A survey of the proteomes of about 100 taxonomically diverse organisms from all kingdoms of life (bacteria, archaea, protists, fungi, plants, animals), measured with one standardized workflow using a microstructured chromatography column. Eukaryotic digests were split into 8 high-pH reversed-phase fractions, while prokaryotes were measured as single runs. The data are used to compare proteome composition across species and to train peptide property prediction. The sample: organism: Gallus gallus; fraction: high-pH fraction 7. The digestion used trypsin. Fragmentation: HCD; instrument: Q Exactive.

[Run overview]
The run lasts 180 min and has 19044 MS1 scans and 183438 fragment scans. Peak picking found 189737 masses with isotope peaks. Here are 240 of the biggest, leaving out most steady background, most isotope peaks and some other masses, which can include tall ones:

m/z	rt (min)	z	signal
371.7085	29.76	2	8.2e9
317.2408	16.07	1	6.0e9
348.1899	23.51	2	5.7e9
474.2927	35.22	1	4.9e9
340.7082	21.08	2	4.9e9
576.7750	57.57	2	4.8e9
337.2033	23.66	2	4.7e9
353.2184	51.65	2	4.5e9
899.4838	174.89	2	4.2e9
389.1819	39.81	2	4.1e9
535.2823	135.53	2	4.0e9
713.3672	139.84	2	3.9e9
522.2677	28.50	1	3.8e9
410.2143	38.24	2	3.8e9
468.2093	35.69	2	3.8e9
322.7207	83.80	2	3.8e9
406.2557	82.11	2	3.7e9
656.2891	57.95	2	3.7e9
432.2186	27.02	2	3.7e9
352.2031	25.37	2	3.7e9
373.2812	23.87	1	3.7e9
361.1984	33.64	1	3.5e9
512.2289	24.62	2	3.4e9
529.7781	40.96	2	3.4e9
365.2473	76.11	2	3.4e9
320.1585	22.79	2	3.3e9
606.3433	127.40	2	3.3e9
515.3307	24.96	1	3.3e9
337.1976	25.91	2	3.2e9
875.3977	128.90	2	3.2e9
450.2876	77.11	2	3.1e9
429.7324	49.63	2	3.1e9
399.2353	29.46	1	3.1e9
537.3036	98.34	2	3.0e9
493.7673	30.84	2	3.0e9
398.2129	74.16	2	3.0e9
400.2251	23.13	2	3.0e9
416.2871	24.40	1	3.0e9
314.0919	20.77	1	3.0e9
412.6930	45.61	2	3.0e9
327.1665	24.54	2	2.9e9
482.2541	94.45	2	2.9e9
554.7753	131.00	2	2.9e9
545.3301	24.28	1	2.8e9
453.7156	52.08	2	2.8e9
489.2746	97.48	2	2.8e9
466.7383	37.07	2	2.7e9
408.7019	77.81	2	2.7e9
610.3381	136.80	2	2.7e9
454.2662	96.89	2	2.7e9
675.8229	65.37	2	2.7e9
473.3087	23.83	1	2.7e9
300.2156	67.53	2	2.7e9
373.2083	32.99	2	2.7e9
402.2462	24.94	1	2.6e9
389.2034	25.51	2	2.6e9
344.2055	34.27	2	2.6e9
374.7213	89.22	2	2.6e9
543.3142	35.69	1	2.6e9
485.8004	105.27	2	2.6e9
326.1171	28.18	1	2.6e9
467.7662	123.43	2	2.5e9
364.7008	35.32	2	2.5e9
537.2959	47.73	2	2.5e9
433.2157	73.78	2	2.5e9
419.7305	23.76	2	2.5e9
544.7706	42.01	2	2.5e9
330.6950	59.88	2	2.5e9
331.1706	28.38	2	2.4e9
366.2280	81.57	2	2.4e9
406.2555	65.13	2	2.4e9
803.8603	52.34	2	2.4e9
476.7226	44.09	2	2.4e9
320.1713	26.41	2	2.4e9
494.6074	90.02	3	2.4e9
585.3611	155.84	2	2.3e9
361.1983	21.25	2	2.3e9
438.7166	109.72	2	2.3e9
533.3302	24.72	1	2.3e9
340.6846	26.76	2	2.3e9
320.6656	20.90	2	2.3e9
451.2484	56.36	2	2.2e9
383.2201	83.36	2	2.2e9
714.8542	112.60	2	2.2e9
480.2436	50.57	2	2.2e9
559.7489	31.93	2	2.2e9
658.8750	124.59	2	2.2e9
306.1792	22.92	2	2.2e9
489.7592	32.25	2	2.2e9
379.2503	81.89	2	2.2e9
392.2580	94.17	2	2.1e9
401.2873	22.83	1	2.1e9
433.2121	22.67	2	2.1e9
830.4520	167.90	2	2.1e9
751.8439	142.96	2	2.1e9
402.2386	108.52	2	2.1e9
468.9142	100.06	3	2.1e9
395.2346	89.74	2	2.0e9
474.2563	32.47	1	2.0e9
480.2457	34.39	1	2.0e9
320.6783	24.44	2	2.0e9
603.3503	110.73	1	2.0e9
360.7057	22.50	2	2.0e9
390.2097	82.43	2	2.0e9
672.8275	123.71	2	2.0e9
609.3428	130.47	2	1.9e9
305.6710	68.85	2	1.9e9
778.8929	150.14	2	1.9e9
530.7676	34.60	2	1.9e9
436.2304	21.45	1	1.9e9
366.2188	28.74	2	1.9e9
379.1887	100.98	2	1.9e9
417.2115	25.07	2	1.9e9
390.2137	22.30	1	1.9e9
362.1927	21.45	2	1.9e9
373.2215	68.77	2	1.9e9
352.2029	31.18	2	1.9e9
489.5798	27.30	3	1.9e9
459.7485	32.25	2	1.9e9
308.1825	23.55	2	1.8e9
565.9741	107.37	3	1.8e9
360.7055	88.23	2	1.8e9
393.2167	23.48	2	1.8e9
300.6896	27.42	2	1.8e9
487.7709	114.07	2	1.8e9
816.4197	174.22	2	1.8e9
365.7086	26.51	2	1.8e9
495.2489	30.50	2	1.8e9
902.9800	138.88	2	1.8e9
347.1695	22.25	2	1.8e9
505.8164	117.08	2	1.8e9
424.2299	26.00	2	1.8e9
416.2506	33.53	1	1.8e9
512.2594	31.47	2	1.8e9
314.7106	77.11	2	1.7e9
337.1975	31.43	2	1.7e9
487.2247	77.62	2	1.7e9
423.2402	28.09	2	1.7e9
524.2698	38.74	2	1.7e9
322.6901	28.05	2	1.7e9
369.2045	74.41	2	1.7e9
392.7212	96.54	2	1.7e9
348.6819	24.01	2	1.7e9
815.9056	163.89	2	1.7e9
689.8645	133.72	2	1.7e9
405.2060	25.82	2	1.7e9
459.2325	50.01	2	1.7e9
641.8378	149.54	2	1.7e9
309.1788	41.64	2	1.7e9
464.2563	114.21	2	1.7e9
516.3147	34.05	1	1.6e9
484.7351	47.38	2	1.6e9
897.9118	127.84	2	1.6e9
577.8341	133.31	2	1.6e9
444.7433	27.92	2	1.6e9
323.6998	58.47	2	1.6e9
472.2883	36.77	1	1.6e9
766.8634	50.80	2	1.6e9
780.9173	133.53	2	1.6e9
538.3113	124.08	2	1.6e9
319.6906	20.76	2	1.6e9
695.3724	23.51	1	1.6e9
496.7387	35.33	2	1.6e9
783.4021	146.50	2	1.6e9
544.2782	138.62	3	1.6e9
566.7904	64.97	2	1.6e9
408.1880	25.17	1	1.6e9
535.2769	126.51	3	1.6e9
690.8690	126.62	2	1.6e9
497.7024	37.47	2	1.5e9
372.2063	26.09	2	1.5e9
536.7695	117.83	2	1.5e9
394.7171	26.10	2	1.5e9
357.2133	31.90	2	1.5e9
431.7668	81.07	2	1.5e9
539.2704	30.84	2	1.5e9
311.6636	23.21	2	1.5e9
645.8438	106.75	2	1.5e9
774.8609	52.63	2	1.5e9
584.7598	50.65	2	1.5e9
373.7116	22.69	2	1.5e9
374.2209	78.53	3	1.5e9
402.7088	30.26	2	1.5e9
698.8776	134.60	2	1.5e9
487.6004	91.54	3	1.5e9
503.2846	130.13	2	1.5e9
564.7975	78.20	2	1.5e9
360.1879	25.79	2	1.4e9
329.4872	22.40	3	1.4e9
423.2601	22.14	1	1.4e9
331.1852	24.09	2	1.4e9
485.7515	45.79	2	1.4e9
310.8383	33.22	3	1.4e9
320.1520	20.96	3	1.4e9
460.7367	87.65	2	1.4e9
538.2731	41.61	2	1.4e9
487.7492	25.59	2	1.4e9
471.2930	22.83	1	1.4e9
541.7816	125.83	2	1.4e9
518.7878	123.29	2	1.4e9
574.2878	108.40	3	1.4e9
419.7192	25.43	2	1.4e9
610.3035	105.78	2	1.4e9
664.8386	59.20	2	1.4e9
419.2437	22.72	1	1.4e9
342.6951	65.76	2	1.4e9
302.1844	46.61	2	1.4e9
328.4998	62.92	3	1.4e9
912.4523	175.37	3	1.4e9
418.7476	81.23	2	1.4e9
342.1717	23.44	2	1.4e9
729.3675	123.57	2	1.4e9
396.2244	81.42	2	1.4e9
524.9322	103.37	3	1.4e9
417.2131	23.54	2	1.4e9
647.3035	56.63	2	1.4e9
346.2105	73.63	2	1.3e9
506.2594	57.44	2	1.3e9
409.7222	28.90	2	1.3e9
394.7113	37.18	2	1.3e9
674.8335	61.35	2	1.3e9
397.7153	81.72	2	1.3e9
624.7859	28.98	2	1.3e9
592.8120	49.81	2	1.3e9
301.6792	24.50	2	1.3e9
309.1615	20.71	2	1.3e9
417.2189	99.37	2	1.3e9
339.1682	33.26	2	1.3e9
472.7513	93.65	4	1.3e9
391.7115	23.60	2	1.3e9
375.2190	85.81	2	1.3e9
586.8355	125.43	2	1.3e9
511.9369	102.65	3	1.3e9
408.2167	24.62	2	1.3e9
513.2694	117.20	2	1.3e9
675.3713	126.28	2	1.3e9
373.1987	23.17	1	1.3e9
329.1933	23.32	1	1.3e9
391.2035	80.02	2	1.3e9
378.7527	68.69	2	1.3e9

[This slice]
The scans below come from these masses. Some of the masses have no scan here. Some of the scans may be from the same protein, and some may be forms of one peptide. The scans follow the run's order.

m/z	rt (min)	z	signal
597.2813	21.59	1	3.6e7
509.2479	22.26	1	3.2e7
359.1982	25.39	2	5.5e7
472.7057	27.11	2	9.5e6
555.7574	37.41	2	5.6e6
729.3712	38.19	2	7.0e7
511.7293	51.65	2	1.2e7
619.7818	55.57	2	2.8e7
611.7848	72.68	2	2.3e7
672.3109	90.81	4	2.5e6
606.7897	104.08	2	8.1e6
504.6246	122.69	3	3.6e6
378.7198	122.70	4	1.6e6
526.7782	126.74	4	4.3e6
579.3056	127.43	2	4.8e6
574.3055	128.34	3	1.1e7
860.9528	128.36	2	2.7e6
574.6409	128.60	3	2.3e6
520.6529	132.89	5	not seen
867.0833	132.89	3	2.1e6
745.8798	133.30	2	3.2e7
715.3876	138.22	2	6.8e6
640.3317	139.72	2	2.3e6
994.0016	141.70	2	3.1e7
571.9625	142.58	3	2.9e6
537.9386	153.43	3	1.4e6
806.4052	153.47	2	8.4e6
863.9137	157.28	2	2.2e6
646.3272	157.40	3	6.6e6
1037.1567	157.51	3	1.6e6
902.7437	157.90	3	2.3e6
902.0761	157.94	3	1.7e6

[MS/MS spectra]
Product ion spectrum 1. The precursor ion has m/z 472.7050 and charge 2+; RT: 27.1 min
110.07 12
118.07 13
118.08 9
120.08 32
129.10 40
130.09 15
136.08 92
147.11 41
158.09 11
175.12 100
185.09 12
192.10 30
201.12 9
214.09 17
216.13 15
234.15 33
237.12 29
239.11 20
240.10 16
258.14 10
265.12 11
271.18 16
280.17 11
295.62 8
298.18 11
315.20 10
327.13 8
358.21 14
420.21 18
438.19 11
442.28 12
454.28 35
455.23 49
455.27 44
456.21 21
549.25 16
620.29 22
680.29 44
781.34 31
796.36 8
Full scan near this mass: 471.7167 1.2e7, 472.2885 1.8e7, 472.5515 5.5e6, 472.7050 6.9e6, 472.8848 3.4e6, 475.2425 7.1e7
Peptide matches:
#1 YTMEGSEK - very strong, 99%
Source protein: Pyridine nucleotide-disulfide oxidoreductase domain-containing protein 1 (PYROXD1, A0A8V0YNN2)
Fragment assignments: 129.10 y(1)-H2O; 130.09 y(1)-NH3; 136.08 immonium Y; 147.11 y(1); 237.12 a(2); 258.14 y(2)-H2O; 265.12 b(2); 420.21 y(4); 549.25 y(5); 680.29 y(6); 781.34 y(7)

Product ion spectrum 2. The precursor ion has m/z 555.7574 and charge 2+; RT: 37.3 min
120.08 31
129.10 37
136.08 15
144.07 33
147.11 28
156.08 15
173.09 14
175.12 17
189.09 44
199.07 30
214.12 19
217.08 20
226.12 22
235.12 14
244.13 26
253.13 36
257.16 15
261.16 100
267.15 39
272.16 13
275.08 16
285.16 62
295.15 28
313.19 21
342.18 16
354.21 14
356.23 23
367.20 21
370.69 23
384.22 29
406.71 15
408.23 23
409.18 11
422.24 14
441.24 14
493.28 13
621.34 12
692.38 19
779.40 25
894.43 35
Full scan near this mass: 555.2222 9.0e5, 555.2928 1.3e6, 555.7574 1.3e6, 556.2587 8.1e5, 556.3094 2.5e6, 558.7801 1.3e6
Peptide matches:
#1 DTDSAQAFQK - very strong, 99%
Source protein: Pyridine nucleotide-disulfide oxidoreductase domain-containing protein 1 (PYROXD1, A0A8V0YNN2)
Fragment assignments: 120.08 immonium F; 129.10 y(1)-H2O; 147.11 y(1); 189.09 a(2); 199.07 b(2)-H2O; 217.08 b(2); 257.16 y(2)-H2O; 422.24 y(3); 493.28 y(4); 621.34 y(5); 692.38 y(6); 779.40 y(7); 894.43 y(8)

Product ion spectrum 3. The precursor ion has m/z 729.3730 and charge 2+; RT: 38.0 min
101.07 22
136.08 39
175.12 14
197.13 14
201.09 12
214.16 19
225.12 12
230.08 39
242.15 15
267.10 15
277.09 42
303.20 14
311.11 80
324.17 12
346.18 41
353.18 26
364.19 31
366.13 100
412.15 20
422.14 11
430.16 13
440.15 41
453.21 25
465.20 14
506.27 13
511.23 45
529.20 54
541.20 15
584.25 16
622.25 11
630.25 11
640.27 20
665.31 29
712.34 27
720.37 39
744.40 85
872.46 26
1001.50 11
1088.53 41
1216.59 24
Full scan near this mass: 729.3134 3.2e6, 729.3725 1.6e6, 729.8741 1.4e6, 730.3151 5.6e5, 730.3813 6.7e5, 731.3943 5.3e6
Peptide matches:
#1 QLQSEQPQTATAR - very strong, 99%
Source protein: V-type proton ATPase subunit H (ATP6V1H, A0A8V0XJL5)
Fragment assignments: 101.07 a(1); 175.12 y(1); 214.16 a(2); 225.12 b(2)-NH3; 242.15 b(2); 353.18 b(3)-NH3; 364.19 y(7)-NH3++; 720.37 precursor-H2O++; 744.40 y(7); 872.46 y(8); 1001.50 y(9); 1088.53 y(10); 1216.59 y(11)

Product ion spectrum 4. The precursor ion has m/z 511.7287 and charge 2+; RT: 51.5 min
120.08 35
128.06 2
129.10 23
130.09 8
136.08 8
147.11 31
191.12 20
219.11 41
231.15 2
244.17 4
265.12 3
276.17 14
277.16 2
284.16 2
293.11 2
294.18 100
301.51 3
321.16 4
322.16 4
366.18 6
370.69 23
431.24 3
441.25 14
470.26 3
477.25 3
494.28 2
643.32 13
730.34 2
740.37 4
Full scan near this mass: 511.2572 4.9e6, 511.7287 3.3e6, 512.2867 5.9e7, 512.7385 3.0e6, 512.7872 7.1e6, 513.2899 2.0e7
Peptide matches:
#1 YEEMPEPK - moderate, 80%
#2 EYSEGYFK - very weak, 5%
More than one sequence is compatible with the scan.
Source protein: Neutral sphingomyelinase activation associated factor (NSMAF, A0A8V0XC36), if the peptide is right
Fragment assignments, taking the likeliest candidate: 129.10 y(1)-H2O; 130.09 y(1)-NH3; 136.08 immonium Y; 147.11 y(1); 244.17 y(2); 265.12 a(2); 293.11 b(2); 470.26 y(4); 730.34 y(6)

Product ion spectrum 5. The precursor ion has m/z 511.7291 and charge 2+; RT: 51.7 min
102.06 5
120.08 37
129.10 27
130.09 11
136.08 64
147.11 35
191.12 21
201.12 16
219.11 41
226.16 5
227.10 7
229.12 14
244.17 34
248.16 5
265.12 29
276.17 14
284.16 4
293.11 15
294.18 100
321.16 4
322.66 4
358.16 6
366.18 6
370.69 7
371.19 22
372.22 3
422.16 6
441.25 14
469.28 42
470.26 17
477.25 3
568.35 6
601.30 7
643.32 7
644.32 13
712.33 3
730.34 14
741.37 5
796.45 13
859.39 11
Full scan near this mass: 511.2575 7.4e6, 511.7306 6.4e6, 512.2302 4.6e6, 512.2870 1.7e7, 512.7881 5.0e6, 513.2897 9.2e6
Peptide matches:
#1 YEEMPEPK - strong, 95%
Source protein: Neutral sphingomyelinase activation associated factor (NSMAF, A0A8V0XC36)
Fragment assignments: 102.06 immonium E; 129.10 y(1)-H2O; 130.09 y(1)-NH3; 136.08 immonium Y; 147.11 y(1); 226.16 y(2)-H2O; 244.17 y(2); 265.12 a(2); 293.11 b(2); 422.16 b(3); 470.26 y(4); 601.30 y(5); 712.33 y(6)-H2O; 730.34 y(6); 859.39 y(7)

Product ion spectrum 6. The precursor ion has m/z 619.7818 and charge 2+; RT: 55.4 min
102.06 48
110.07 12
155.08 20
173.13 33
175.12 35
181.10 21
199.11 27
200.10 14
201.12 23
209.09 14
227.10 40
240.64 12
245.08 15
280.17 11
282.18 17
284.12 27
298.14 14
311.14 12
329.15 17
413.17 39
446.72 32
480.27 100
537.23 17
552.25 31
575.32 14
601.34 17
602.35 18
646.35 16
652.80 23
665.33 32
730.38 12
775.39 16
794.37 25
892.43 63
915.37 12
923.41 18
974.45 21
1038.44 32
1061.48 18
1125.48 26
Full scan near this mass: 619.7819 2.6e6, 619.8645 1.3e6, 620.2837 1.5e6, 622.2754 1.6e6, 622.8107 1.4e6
Peptide matches:
#1 LSDEEIEM[Oxidation]TR - very strong, 99%
Source protein: Mitochondrial-processing peptidase subunit alpha (RCJMB04_20l2, Q5ZJ49)
Fragment assignments: 102.06 immonium E; 173.13 a(2); 175.12 y(1); 201.12 b(2); 298.14 b(3)-H2O; 552.25 y(4); 665.33 y(5); 730.38 y(6)-CH4SO; 794.37 y(6); 923.41 y(7); 974.45 y(8)-CH4SO; 1038.44 y(8); 1061.48 y(9)-CH4SO; 1125.48 y(9)

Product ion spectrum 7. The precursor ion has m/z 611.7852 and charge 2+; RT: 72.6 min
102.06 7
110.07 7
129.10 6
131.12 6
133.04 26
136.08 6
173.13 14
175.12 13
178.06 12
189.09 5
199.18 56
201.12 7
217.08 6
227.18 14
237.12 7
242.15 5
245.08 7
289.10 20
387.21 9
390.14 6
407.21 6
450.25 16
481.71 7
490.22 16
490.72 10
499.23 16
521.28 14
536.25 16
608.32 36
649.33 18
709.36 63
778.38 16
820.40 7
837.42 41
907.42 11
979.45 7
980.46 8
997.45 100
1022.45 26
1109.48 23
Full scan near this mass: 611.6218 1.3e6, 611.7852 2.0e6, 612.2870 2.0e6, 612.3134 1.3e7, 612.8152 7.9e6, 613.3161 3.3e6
Against scan 6, this peptide measures about 15.99 Da lighter. The peaks in common include that scan's b(2) and y(1). Moved by the same mass: scan 6's y(4) to 536.25, y(5) to 649.33, y(6) to 778.38, y(7) to 907.42, y(8) to 1022.45.
Peptide matches:
#1 LSDEEIEMTR - very strong, 99%
Source protein: Mitochondrial-processing peptidase subunit alpha (RCJMB04_20l2, Q5ZJ49)
Fragment assignments: 102.06 immonium E; 173.13 a(2); 175.12 y(1); 201.12 b(2); 407.21 y(3); 536.25 y(4); 649.33 y(5); 778.38 y(6); 907.42 y(7); 1022.45 y(8); 1109.48 y(9)
Further peaks fit a co-eluting peptide: LIC[Carbamidomethyl]QTSAGAFR/2 at m/z 612.31, with 227.18 b(2); 387.21 b(3); 450.25 y(4); 521.28 y(5); 608.32 y(6); 709.36 y(7); 837.42 y(8); 997.45 y(9)

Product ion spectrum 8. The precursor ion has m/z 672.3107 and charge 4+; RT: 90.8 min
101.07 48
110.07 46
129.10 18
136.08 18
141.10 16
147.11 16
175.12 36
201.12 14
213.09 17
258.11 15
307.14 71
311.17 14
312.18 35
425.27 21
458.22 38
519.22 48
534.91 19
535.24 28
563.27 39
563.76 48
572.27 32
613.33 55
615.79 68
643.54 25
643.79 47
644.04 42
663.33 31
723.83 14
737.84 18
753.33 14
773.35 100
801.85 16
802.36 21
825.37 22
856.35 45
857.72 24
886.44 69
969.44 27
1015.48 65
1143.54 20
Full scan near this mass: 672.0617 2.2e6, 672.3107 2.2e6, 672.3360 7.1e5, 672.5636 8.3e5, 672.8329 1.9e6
Peptide matches:
#1 IPAEC[Carbamidomethyl]SIHHELYHQISSYPDC[Carbamidomethyl]K isolated at M+2 - strong, 85%
Source protein: Vacuolar protein sorting 13 homolog B (VPS13B, A0A8V0YH92)
Fragment assignments: 101.07 immonium Q; 110.07 immonium H; 129.10 y(1)-H2O; 136.08 immonium Y; 147.11 y(1); 307.14 y(2); 519.22 y(4); 643.54 y(21)++++; 643.79 y(21)++++ isotope; 644.04 y(21)++++ 2nd isotope; 825.37 y(20)+++; 856.35 y(7); 857.72 y(21)+++; 969.44 y(8)

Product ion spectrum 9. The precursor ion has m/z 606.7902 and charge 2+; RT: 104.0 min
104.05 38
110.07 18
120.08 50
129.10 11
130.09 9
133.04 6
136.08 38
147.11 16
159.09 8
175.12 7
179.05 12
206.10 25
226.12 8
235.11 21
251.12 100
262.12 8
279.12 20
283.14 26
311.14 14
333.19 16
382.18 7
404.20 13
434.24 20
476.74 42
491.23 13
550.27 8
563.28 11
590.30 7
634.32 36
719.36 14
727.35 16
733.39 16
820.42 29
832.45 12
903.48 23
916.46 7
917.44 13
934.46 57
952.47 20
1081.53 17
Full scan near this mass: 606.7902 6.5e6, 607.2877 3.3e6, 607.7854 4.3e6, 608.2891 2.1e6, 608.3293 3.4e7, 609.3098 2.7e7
Peptide matches:
#1 MFNSVAETWK - very strong, 99%
Source protein: Neutral sphingomyelinase activation associated factor (NSMAF, A0A8V0XC36)
Fragment assignments: 104.05 immonium M; 120.08 immonium F; 129.10 y(1)-H2O; 130.09 y(1)-NH3; 147.11 y(1); 159.09 immonium W; 251.12 a(2); 262.12 internal-FN; 279.12 b(2); 333.19 y(2); 434.24 y(3); 563.28 y(4); 634.32 y(5); 733.39 y(6); 820.42 y(7); 916.46 y(8)-H2O; 917.44 y(8)-NH3; 934.46 y(8); 1081.53 y(9)

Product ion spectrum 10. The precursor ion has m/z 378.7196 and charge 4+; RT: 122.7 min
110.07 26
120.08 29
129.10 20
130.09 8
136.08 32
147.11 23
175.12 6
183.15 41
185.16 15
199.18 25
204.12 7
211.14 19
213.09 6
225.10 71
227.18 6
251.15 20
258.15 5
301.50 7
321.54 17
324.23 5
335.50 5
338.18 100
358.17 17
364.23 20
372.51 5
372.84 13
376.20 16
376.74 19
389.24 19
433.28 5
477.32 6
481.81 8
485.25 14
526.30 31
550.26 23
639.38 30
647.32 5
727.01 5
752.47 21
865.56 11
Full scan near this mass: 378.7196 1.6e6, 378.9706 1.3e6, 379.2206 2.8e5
Peptide matches:
#1 SHLPDPIIIHLEK - very strong, 99%
Source protein: Vacuolar protein sorting 13 homolog B (VPS13B, A0A8V0YH92)
Fragment assignments: 110.07 immonium H; 129.10 y(1)-H2O; 130.09 y(1)-NH3; 147.11 y(1); 183.15 internal-LP-CO; 199.18 internal-II-CO; 211.14 internal-LP; 213.09 internal-PD; 225.10 b(2); 227.18 internal-II; 251.15 internal-HL; 258.15 y(2)-H2O; 321.54 y(8)+++; 324.23 internal-PII; 338.18 b(3); 364.23 internal-IIH; 376.74 y(6)++; 389.24 y(3); 433.28 y(7)++; 481.81 y(8)++; 526.30 y(4); 550.26 b(5); 639.38 y(5); 647.32 b(6); 752.47 y(6)

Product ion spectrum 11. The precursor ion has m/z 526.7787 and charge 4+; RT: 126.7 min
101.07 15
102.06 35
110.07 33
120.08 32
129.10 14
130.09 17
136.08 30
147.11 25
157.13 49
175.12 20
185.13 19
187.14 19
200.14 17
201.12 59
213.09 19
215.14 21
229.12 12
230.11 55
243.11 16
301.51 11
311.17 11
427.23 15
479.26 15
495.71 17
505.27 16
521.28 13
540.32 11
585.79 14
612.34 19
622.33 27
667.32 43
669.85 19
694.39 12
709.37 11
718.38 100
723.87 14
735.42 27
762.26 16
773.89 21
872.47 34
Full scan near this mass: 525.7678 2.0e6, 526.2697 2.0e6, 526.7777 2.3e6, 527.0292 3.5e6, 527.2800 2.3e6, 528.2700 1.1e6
Peptide matches:
#1 ALQNIEPDLTHHLTFQAR - very strong, 99%
Source protein: Vacuolar protein sorting 13 homolog B (VPS13B, A0A8V0YH92)
Fragment assignments: 101.07 immonium Q; 102.06 immonium E; 110.07 immonium H; 120.08 immonium F; 157.13 a(2); 175.12 y(1); 185.13 b(2); 187.14 internal-LT-CO; 201.12 internal-DL-CO; 213.09 internal-PD; 215.14 internal-LT; 229.12 internal-DL; 243.11 internal-QN; 427.23 b(4); 479.26 y(12)+++; 505.27 y(8)++; 521.28 y(4); 540.32 b(5); 612.34 y(10)++; 622.33 y(5); 669.85 y(11)++; 709.37 y(12)-H2O++; 718.38 y(12)++; 735.42 y(6); 773.89 y(13)-H2O++; 872.47 y(7)

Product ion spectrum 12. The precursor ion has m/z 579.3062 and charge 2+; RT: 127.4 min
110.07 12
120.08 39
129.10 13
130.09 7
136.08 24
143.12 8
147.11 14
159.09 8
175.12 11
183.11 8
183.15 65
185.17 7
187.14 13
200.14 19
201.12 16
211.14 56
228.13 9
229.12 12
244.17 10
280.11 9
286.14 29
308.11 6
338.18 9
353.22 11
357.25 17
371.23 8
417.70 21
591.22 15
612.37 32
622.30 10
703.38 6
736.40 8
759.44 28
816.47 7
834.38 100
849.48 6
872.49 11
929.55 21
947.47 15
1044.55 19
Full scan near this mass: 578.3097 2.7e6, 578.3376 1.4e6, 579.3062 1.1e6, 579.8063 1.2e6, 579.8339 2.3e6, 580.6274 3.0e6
Peptide matches:
#1 IPIPDFC[Carbamidomethyl]APK - very strong, 99%
Source protein: Paladin (PALD1, Q8JHZ8)
Fragment assignments: 120.08 immonium F; 129.10 y(1)-H2O; 130.09 y(1)-NH3; 147.11 y(1); 183.15 a(2); 211.14 b(2); 244.17 y(2); 280.11 internal-FC[Carbamidomethyl]-CO; 308.11 internal-FC[Carbamidomethyl]; 417.70 y(7)++; 591.22 internal-PDFC[Carbamidomethyl]A; 622.30 y(5); 834.38 y(7); 947.47 y(8)

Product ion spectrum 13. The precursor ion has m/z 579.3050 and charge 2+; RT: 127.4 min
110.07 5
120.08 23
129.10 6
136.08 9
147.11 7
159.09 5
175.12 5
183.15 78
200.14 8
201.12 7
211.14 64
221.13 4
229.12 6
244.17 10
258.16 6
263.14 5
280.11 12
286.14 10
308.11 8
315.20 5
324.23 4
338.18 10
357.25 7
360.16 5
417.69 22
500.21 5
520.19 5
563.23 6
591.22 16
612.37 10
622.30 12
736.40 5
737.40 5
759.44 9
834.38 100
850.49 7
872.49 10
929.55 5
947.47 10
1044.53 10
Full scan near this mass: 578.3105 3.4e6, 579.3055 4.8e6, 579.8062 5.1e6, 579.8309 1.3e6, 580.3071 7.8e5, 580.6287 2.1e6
Same precursor as scan 12 and at about the same time. The peaks in common include that scan's b(2), y(1), y(2), y(5), y(7), y(7)++ and y(8).
Peptide matches:
#1 IPIPDFC[Carbamidomethyl]APK - very strong, 99%
Source protein: Paladin (PALD1, Q8JHZ8)
Fragment assignments: 120.08 immonium F; 129.10 y(1)-H2O; 147.11 y(1); 183.15 a(2); 211.14 b(2); 244.17 y(2); 280.11 internal-FC[Carbamidomethyl]-CO; 308.11 internal-FC[Carbamidomethyl]; 315.20 y(3); 324.23 b(3); 360.16 internal-PDF; 417.69 y(7)++; 520.19 internal-PDFC[Carbamidomethyl]; 591.22 internal-PDFC[Carbamidomethyl]A; 622.30 y(5); 834.38 y(7); 947.47 y(8)

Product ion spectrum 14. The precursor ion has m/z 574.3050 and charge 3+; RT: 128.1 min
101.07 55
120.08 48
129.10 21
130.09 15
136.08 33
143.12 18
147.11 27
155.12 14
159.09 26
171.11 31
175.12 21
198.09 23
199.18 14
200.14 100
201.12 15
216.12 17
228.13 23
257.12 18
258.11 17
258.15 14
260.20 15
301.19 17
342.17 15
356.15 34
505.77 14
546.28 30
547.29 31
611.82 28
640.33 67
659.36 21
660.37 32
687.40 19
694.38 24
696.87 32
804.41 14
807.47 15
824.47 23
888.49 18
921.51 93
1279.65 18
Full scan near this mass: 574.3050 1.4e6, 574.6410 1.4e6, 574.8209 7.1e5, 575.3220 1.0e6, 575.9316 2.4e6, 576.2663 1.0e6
Peptide matches:
#1 LGSALGPDWHEGLQLK - very strong, 99%
Source protein: Pyridine nucleotide-disulfide oxidoreductase domain-containing protein 1 (PYROXD1, A0A8V0YNN2)
Fragment assignments: 101.07 immonium Q; 129.10 y(1)-H2O; 130.09 y(1)-NH3; 143.12 a(2); 147.11 y(1); 159.09 immonium W; 171.11 b(2); 258.15 b(3); 260.20 y(2); 505.77 y(8)++; 611.82 y(10)++; 640.33 y(11)++; 687.40 y(6); 696.87 y(12)++; 804.41 y(15)++; 824.47 y(7); 1279.65 y(11)

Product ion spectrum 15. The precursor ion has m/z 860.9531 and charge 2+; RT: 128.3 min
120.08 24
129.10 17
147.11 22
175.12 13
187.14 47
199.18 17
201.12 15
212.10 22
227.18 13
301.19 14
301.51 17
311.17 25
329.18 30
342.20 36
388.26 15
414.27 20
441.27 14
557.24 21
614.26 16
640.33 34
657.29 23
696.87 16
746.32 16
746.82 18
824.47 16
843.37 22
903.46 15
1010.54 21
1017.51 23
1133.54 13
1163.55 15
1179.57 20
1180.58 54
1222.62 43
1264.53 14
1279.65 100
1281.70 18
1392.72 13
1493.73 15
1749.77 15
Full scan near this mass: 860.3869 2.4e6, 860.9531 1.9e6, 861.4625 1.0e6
The same neutral mass as scan 14, in a different charge state and at about the same time. The peaks in common include scan 14's y(1), y(7), y(11), y(11)++ and y(12)++.
Peptide matches:
#1 LGSALGPDWHEGLQLK - very strong, 99%
Source protein: Pyridine nucleotide-disulfide oxidoreductase domain-containing protein 1 (PYROXD1, A0A8V0YNN2)
Fragment assignments: 129.10 y(1)-H2O; 147.11 y(1); 301.19 a(4); 311.17 b(4)-H2O; 329.18 b(4); 388.26 y(3); 640.33 y(11)++; 696.87 y(12)++; 824.47 y(7); 1010.54 y(8); 1163.55 b(11); 1222.62 y(10); 1279.65 y(11); 1392.72 y(12)

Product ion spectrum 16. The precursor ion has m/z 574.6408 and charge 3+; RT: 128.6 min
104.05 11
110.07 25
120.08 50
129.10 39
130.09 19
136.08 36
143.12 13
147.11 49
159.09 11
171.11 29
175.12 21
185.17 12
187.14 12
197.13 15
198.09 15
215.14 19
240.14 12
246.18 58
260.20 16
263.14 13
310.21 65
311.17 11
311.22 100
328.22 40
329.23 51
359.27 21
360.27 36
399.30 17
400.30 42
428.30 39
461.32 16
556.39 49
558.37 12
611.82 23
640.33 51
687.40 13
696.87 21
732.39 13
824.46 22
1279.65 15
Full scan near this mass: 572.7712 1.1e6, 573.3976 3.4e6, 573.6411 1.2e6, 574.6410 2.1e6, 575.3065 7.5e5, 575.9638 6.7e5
Peptide matches:
#1 LGSALGPDWHEGLQLK isolated at M+1 - very strong, 99%
Source protein: Pyridine nucleotide-disulfide oxidoreductase domain-containing protein 1 (PYROXD1, A0A8V0YNN2)
Fragment assignments: 110.07 immonium H; 129.10 y(1)-H2O; 130.09 y(1)-NH3; 143.12 a(2); 147.11 y(1); 159.09 immonium W; 171.11 b(2); 240.14 b(3)-H2O; 260.20 y(2); 311.17 b(4)-H2O; 558.37 y(5); 611.82 y(10)++; 640.33 y(11)++; 687.40 y(6); 696.87 y(12)++; 732.39 y(13)++; 824.46 y(7); 1279.65 y(11)

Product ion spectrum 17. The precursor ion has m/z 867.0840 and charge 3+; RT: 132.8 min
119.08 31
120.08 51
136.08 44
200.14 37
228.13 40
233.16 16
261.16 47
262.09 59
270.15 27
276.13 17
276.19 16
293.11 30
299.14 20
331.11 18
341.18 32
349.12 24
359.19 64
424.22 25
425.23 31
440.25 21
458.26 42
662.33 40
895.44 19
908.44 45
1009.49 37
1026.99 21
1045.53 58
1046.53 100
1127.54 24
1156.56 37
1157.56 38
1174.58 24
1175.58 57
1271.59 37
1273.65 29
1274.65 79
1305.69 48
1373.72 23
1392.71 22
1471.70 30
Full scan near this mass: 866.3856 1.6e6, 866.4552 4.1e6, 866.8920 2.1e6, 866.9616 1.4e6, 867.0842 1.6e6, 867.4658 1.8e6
Peptide matches:
#1 GAFASLSELHC[Carbamidomethyl]DK[Carbamidomethyl]LHVDPENFR - very weak, 20%
#2 GAFASLSELHC[Carbamidomethyl]DKLH[Carbamidomethyl]VDPENFR - very weak, 10%
#3 GAFASLSELH[Carbamidomethyl]C[Carbamidomethyl]DKLHVDPENFR - very weak, 10%
The site of the modification is ambiguous.
Source protein: Hemoglobin fetal subunit beta (P02081, Bos taurus) (or a close relative), if the peptide is right
Fragment assignments, taking the likeliest candidate: 120.08 immonium F; 276.13 b(3); 662.33 y(5); 1009.49 b(18)-NH3++; 1026.99 y(16)++; 1271.59 y(21)++

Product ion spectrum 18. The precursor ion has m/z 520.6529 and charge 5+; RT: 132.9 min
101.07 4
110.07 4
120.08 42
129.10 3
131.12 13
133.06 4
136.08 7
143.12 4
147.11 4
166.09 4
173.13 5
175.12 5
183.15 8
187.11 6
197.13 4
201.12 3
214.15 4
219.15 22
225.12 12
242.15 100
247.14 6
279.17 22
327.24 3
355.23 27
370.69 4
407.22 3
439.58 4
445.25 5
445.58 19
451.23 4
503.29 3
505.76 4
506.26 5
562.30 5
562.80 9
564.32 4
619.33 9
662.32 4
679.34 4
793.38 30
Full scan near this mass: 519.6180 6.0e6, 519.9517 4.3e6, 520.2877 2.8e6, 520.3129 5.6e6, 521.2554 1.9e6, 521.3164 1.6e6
Peptide matches: unidentified

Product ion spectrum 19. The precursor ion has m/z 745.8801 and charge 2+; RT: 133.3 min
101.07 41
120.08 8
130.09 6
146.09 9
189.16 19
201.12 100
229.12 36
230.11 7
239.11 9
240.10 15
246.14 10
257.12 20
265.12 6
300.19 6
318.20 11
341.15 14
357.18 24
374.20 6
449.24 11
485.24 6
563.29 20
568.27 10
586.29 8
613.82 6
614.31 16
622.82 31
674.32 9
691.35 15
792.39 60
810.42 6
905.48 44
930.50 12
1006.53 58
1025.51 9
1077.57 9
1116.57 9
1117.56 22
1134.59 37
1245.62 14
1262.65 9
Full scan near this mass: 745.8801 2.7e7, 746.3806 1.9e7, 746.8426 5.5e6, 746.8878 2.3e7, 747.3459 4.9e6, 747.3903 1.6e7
Peptide matches: no reliable match

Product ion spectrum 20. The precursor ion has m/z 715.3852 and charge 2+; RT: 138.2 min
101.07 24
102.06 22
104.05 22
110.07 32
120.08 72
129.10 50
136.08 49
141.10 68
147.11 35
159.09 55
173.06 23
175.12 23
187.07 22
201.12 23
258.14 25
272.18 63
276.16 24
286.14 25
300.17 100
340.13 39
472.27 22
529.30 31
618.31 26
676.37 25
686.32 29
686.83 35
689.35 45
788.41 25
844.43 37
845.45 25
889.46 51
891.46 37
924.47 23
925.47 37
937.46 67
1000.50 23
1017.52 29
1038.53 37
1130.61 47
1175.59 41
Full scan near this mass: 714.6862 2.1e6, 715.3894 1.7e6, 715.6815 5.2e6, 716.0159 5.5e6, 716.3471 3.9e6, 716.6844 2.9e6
Peptide matches:
#1 IWLQTVAGEVDAK - very strong, 98%
Source protein: Vacuolar protein sorting 13 homolog B (VPS13B, A0A8V0YH92)
Fragment assignments: 101.07 immonium Q; 102.06 immonium E; 129.10 y(1)-H2O; 147.11 y(1); 159.09 immonium W; 201.12 y(2)-NH3; 272.18 a(2); 286.14 internal-GEV; 300.17 b(2); 618.31 y(6); 689.35 y(7); 788.41 y(8); 889.46 y(9); 1000.50 y(10)-NH3; 1017.52 y(10); 1130.61 y(11)
Further peaks fit a co-eluting peptide: GDVGEGDLVQHFSQFGPVEK/3 at m/z 715.68, with 173.06 b(2); 276.16 y(2); 529.30 y(5); 676.37 y(6); 891.46 y(8); 1038.53 y(9); 1175.59 y(10)

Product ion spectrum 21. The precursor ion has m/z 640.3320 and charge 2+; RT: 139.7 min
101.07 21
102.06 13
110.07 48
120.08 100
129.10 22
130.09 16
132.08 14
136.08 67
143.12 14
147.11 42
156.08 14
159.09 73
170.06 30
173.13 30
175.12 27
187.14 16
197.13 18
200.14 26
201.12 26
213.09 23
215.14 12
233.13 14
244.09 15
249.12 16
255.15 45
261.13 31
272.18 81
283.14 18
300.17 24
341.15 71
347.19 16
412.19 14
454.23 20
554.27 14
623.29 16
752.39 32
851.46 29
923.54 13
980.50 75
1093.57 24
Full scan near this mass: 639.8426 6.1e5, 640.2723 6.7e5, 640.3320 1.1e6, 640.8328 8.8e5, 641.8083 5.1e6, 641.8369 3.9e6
Peptide matches:
#1 WLEVYLEAEK - very strong, 99%
Source protein: Paladin (PALD1, Q8JHZ8)
Fragment assignments: 102.06 immonium E; 129.10 y(1)-H2O; 130.09 y(1)-NH3; 136.08 immonium Y; 147.11 y(1); 159.09 immonium W; 272.18 a(2); 300.17 b(2); 347.19 y(3); 752.39 y(6); 851.46 y(7); 980.50 y(8); 1093.57 y(9)

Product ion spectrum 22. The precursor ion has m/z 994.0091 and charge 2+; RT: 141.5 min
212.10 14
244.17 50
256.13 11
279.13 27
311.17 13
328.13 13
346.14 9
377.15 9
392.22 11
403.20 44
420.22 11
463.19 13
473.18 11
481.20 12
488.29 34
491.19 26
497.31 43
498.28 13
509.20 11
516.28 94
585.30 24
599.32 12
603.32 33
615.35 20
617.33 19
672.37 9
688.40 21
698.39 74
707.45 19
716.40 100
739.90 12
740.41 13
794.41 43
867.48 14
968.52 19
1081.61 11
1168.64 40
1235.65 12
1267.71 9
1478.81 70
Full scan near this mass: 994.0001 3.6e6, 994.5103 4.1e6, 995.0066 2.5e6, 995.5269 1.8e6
Peptide matches:
#1 SGGGSYPNVSLTC[Carbamidomethyl]PLPGVPK - strong, 90%
Source protein: Mitochondrial-processing peptidase subunit alpha (RCJMB04_20l2, Q5ZJ49)
Fragment assignments: 244.17 y(2); 311.17 internal-PNV; 328.13 b(5)-H2O; 346.14 b(5); 481.20 a(6); 491.19 b(6)-H2O; 497.31 y(5); 509.20 b(6); 707.45 y(7); 739.90 y(14)++; 740.41 y(14)++ isotope; 867.48 y(8); 968.52 y(9); 1081.61 y(10); 1168.64 y(11); 1267.71 y(12); 1478.81 y(14)

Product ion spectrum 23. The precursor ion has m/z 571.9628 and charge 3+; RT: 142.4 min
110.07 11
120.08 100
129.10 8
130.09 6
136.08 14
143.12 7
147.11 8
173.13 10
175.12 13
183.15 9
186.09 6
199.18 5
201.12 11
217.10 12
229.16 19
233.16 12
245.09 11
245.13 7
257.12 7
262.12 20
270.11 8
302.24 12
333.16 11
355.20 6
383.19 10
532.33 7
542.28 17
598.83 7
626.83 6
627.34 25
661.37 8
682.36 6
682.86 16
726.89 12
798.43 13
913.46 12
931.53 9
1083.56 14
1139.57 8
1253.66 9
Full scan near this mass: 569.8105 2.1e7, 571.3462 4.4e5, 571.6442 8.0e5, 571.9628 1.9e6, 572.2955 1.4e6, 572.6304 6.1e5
Peptide matches:
#1 FNAQGLGLDHELMLR - very strong, 99%
Source protein: Pyridine nucleotide-disulfide oxidoreductase domain-containing protein 1 (PYROXD1, A0A8V0YNN2)
Fragment assignments: 110.07 immonium H; 120.08 immonium F; 175.12 y(1); 186.09 internal-NA; 245.09 b(2)-NH3; 245.13 internal-LM; 257.12 internal-AQG; 262.12 b(2); 333.16 b(3); 542.28 y(9)++; 598.83 y(10)++; 627.34 y(11)++; 661.37 y(5); 682.36 y(12)-H2O++; 682.86 y(12)-NH3++; 726.89 y(13)++; 798.43 y(6); 913.46 y(7); 1083.56 y(9); 1253.66 y(11)

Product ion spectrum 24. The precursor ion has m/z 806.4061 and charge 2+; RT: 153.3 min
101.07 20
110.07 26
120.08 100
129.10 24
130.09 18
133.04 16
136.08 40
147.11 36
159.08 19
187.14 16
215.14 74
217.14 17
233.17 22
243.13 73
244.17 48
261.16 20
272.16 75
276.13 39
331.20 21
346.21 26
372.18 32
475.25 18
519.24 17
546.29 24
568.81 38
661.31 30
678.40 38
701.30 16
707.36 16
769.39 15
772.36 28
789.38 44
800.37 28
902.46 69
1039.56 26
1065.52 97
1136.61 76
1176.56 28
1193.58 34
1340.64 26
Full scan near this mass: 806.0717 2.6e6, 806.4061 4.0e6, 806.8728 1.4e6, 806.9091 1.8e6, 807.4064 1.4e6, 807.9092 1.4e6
Peptide matches:
#1 TGLFQYIQDAEAQK - very strong, 99%
Source protein: Vacuolar protein sorting 13 homolog B (VPS13B, A0A8V0YH92)
Fragment assignments: 101.07 immonium Q; 120.08 immonium F; 129.10 y(1)-H2O; 130.09 y(1)-NH3; 136.08 immonium Y; 147.11 y(1); 159.08 b(2); 233.17 internal-LF-CO; 244.17 a(3); 261.16 internal-LF; 272.16 b(3); 276.13 internal-FQ; 346.21 y(3); 475.25 y(4); 546.29 y(5); 661.31 y(6); 789.38 y(7); 902.46 y(8); 1065.52 y(9); 1176.56 y(10)-NH3; 1193.58 y(10); 1340.64 y(11)

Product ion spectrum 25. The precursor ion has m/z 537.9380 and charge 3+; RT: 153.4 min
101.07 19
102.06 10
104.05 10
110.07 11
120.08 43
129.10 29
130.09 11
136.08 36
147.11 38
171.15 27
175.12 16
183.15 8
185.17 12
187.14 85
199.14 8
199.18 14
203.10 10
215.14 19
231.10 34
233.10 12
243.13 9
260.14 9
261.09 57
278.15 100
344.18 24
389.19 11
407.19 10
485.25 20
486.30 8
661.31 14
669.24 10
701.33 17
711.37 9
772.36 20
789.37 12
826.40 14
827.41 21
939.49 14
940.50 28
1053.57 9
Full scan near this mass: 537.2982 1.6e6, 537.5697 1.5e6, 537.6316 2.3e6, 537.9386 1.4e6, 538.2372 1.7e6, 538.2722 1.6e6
Same neutral mass as scan 24, at another charge and at about the same time. Shared peaks include that scan's y(1), y(6) and y(7).
Peptide matches:
#1 TGLFQYIQDAEAQK - weak, 60%
Source protein: Vacuolar protein sorting 13 homolog B (VPS13B, A0A8V0YH92), if the peptide is right
Fragment assignments: 101.07 immonium Q; 102.06 immonium E; 120.08 immonium F; 129.10 y(1)-H2O; 130.09 y(1)-NH3; 136.08 immonium Y; 147.11 y(1); 485.25 y(12)+++; 661.31 y(6); 772.36 y(7)-NH3; 789.37 y(7)

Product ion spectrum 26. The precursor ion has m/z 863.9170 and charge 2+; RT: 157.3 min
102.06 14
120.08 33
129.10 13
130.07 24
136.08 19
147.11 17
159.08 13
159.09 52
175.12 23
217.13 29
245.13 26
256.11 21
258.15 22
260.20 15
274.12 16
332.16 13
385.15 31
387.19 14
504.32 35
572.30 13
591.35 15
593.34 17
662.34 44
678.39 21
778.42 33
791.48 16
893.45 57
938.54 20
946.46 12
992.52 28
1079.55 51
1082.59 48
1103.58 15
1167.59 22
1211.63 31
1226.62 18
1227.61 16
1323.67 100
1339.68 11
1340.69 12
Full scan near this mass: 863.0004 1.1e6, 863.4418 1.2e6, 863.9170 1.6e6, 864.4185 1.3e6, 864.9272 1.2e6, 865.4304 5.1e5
Peptide matches:
#1 WSEPFSVDNAGTFIR isolated at M+1 - very strong, 99%
Source protein: Vacuolar protein sorting 13 homolog B (VPS13B, A0A8V0YH92)
Fragment assignments: 102.06 immonium E; 120.08 immonium F; 159.08 internal-GT; 159.09 immonium W; 175.12 y(1); 217.13 internal-PF-CO; 245.13 internal-PF; 256.11 b(2)-H2O; 274.12 b(2); 332.16 internal-PFS; 385.15 b(3)-H2O; 593.34 y(5); 662.34 y(12)++; 778.42 y(7); 893.45 y(8); 992.52 y(9); 1079.55 y(10); 1226.62 y(11); 1323.67 y(12)

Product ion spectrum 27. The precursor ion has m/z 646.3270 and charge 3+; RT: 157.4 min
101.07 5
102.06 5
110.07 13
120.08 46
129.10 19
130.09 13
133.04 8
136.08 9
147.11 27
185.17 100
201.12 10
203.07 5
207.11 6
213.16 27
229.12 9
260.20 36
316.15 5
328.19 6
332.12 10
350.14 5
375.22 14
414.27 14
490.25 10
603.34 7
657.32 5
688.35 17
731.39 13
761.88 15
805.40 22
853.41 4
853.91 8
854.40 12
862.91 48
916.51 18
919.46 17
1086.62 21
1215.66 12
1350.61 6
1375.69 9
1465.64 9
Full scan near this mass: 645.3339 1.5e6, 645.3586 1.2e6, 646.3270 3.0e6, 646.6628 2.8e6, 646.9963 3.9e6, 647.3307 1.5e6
Peptide matches:
#1 VLDSFC[Carbamidomethyl]EGLK[Carbamidomethyl]QLDDLK - strong, 90%
Source protein: Hemoglobin fetal subunit beta (P02081, Bos taurus) (or a close relative)
Fragment assignments: 101.07 immonium Q; 102.06 immonium E; 120.08 immonium F; 129.10 y(1)-H2O; 130.09 y(1)-NH3; 133.04 immonium C(cam); 147.11 y(1); 185.17 a(2); 201.12 internal-LD-CO; 203.07 internal-DS; 213.16 b(2); 229.12 internal-LD; 260.20 y(2); 316.15 internal-LDS; 328.19 b(3); 332.12 internal-DSF-H2O; 350.14 internal-DSF; 375.22 y(3); 490.25 y(4); 603.34 y(5); 688.35 y(11)++; 731.39 y(6); 761.88 y(12)++; 805.40 y(13)++; 853.91 y(14)-H2O++; 854.40 y(14)-NH3++; 862.91 y(14)++; 916.51 y(7); 919.46 y(15)++; 1086.62 y(9); 1215.66 y(10); 1375.69 y(11)

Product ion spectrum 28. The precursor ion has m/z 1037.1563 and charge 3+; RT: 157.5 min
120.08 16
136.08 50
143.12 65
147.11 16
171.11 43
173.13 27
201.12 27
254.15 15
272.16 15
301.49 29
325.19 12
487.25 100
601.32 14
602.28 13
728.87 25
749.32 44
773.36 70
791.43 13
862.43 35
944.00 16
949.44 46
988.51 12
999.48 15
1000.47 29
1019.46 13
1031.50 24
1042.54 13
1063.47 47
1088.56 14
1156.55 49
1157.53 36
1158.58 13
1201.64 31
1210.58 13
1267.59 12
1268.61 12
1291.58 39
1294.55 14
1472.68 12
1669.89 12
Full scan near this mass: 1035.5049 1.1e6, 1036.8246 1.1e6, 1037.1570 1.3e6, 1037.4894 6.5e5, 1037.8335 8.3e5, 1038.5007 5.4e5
Peptide matches:
#1 AVTAC[Carbamidomethyl]NVFHPLTYEGGVDLNSIM[Oxidation]DPNEK isolated at M+2 - strong, 90%
Source protein: Neutral sphingomyelinase activation associated factor (NSMAF, A0A8V0XC36)
Fragment assignments: 120.08 immonium F; 136.08 immonium Y; 143.12 a(2); 147.11 y(1); 171.11 b(2); 173.13 internal-VT-CO; 201.12 internal-VT; 254.15 b(3)-H2O; 272.16 b(3); 325.19 b(4)-H2O; 487.25 y(4); 602.28 y(5); 749.32 y(6); 949.44 y(8); 1000.47 b(9); 1063.47 y(9); 1291.58 y(11)

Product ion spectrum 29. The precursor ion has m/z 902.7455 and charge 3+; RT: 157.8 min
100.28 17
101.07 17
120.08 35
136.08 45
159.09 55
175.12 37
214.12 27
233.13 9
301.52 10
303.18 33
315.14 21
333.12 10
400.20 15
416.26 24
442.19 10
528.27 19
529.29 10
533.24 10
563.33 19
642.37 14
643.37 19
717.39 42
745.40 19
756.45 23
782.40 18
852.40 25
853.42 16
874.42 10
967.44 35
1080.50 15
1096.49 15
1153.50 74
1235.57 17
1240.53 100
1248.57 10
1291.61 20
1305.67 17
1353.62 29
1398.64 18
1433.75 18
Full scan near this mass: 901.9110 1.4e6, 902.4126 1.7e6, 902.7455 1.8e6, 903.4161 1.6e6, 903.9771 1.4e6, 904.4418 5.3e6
Peptide matches:
#1 VNWQSYLQGQM[Oxidation]ISGEDC[Carbamidomethyl]EFIQR isolated at M+2 - very strong, 98%
Source protein: V-type proton ATPase subunit H (ATP6V1H, A0A8V0XJL5)
Fragment assignments: 101.07 immonium Q; 120.08 immonium F; 136.08 immonium Y; 159.09 immonium W; 175.12 y(1); 214.12 b(2); 303.18 y(2); 315.14 internal-WQ; 333.12 internal-GQM[Oxidation]; 400.20 b(3); 416.26 y(3); 563.33 y(4); 852.40 y(6); 874.42 b(7)-NH3; 967.44 y(7); 1096.49 y(8); 1153.50 y(9); 1240.53 y(10); 1353.62 y(11)

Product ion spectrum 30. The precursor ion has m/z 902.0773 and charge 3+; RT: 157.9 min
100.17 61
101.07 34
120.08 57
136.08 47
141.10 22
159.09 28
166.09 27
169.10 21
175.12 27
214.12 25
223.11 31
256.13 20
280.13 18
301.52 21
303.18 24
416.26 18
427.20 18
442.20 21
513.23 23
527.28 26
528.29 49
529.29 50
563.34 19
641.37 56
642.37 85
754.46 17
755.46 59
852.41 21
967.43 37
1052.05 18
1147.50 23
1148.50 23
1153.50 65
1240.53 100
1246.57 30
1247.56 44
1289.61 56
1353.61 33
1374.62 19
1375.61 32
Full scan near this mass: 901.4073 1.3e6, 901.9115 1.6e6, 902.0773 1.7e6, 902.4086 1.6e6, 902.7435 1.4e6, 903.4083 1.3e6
Peptide matches:
#1 VNWQSYLQGQM[Oxidation]ISGEDC[Carbamidomethyl]EFIQR - strong, 90%
Source protein: V-type proton ATPase subunit H (ATP6V1H, A0A8V0XJL5)
Fragment assignments: 101.07 immonium Q; 120.08 immonium F; 136.08 immonium Y; 159.09 immonium W; 175.12 y(1); 214.12 b(2); 303.18 y(2); 416.26 y(3); 563.34 y(4); 852.41 y(6); 967.43 y(7); 1153.50 y(9); 1240.53 y(10); 1353.61 y(11)

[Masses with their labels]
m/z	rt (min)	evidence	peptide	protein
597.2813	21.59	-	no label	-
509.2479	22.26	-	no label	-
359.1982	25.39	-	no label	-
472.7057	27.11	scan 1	YTMEGSEK	PYROXD1
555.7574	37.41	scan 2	DTDSAQAFQK	PYROXD1
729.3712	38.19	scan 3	QLQSEQPQTATAR	ATP6V1H
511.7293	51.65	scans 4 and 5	YEEMPEPK	NSMAF
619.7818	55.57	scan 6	LSDEEIEM[Oxidation]TR	Mitochondrial-processing peptidase subunit alpha (Q5ZJ49)
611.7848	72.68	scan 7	LSDEEIEMTR	Mitochondrial-processing peptidase subunit alpha (Q5ZJ49)
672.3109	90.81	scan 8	IPAEC[Carbamidomethyl]SIHHELYHQISSYPDC[Carbamidomethyl]K isolated at M+2	VPS13B
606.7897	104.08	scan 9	MFNSVAETWK	NSMAF
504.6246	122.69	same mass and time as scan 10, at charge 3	SHLPDPIIIHLEK	VPS13B
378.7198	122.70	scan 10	SHLPDPIIIHLEK	VPS13B
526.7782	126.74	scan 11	ALQNIEPDLTHHLTFQAR	VPS13B
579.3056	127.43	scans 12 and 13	IPIPDFC[Carbamidomethyl]APK	PALD1
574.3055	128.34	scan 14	LGSALGPDWHEGLQLK	PYROXD1
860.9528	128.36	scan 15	LGSALGPDWHEGLQLK	PYROXD1
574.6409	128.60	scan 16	LGSALGPDWHEGLQLK isolated at M+1	PYROXD1
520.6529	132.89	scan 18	no label	-
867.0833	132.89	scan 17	GAFASLSELHC[Carbamidomethyl]DK[Carbamidomethyl]LHVDPENFR (only a guess)	Hemoglobin fetal subunit beta (P02081) (or a close relative), if the peptide is right
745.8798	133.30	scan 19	no label	-
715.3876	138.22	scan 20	IWLQTVAGEVDAK	VPS13B
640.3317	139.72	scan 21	WLEVYLEAEK	PALD1
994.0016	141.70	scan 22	SGGGSYPNVSLTC[Carbamidomethyl]PLPGVPK	Mitochondrial-processing peptidase subunit alpha (Q5ZJ49)
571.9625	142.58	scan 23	FNAQGLGLDHELMLR	PYROXD1
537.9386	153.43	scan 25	TGLFQYIQDAEAQK (uncertain)	VPS13B, if the peptide is right
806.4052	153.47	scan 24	TGLFQYIQDAEAQK	VPS13B
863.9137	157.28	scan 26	WSEPFSVDNAGTFIR isolated at M+1	VPS13B
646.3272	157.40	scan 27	VLDSFC[Carbamidomethyl]EGLK[Carbamidomethyl]QLDDLK	Hemoglobin fetal subunit beta (P02081) (or a close relative)
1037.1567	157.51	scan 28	AVTAC[Carbamidomethyl]NVFHPLTYEGGVDLNSIM[Oxidation]DPNEK isolated at M+2	NSMAF
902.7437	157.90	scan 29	VNWQSYLQGQM[Oxidation]ISGEDC[Carbamidomethyl]EFIQR isolated at M+2	ATP6V1H
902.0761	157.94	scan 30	VNWQSYLQGQM[Oxidation]ISGEDC[Carbamidomethyl]EFIQR	ATP6V1H

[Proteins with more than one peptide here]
- Scans 1, 2, 14, 15, 16 and 23: 4 peptides of Pyridine nucleotide-disulfide oxidoreductase domain-containing protein 1 (PYROXD1, A0A8V0YNN2). These scans cover residues 132-141, 212-219, 230-245 and 424-438 of its 499 residues.
- Scans 3, 29 and 30: 2 peptides of V-type proton ATPase subunit H (ATP6V1H, A0A8V0XJL5). These scans cover residues 54-75 and 493-505 of its 506 residues.
- Scans 5, 9 and 28: 3 peptides of Neutral sphingomyelinase activation associated factor (NSMAF, A0A8V0XC36). These scans cover residues 384-391, 430-439 and 529-556 of its 924 residues. Scan 4 may belong here too.
- Scans 6, 7 and 22: 2 peptides of Mitochondrial-processing peptidase subunit alpha (RCJMB04_20l2, Q5ZJ49). These scans cover residues 28-47 and 170-179 of its 519 residues.
- Scans 8, 10, 11, 20, 24 and 26: 6 peptides of Vacuolar protein sorting 13 homolog B (VPS13B, A0A8V0YH92). These scans cover residues 2017-2029, 2311-2324, 2693-2707, 2858-2870, 2889-2906 and 3288-3309 of its 4031 residues. Scan 25 may belong here too.
- Scans 12, 13 and 21: 2 peptides of Paladin (PALD1, Q8JHZ8). These scans cover residues 598-607 and 637-646 of its 868 residues.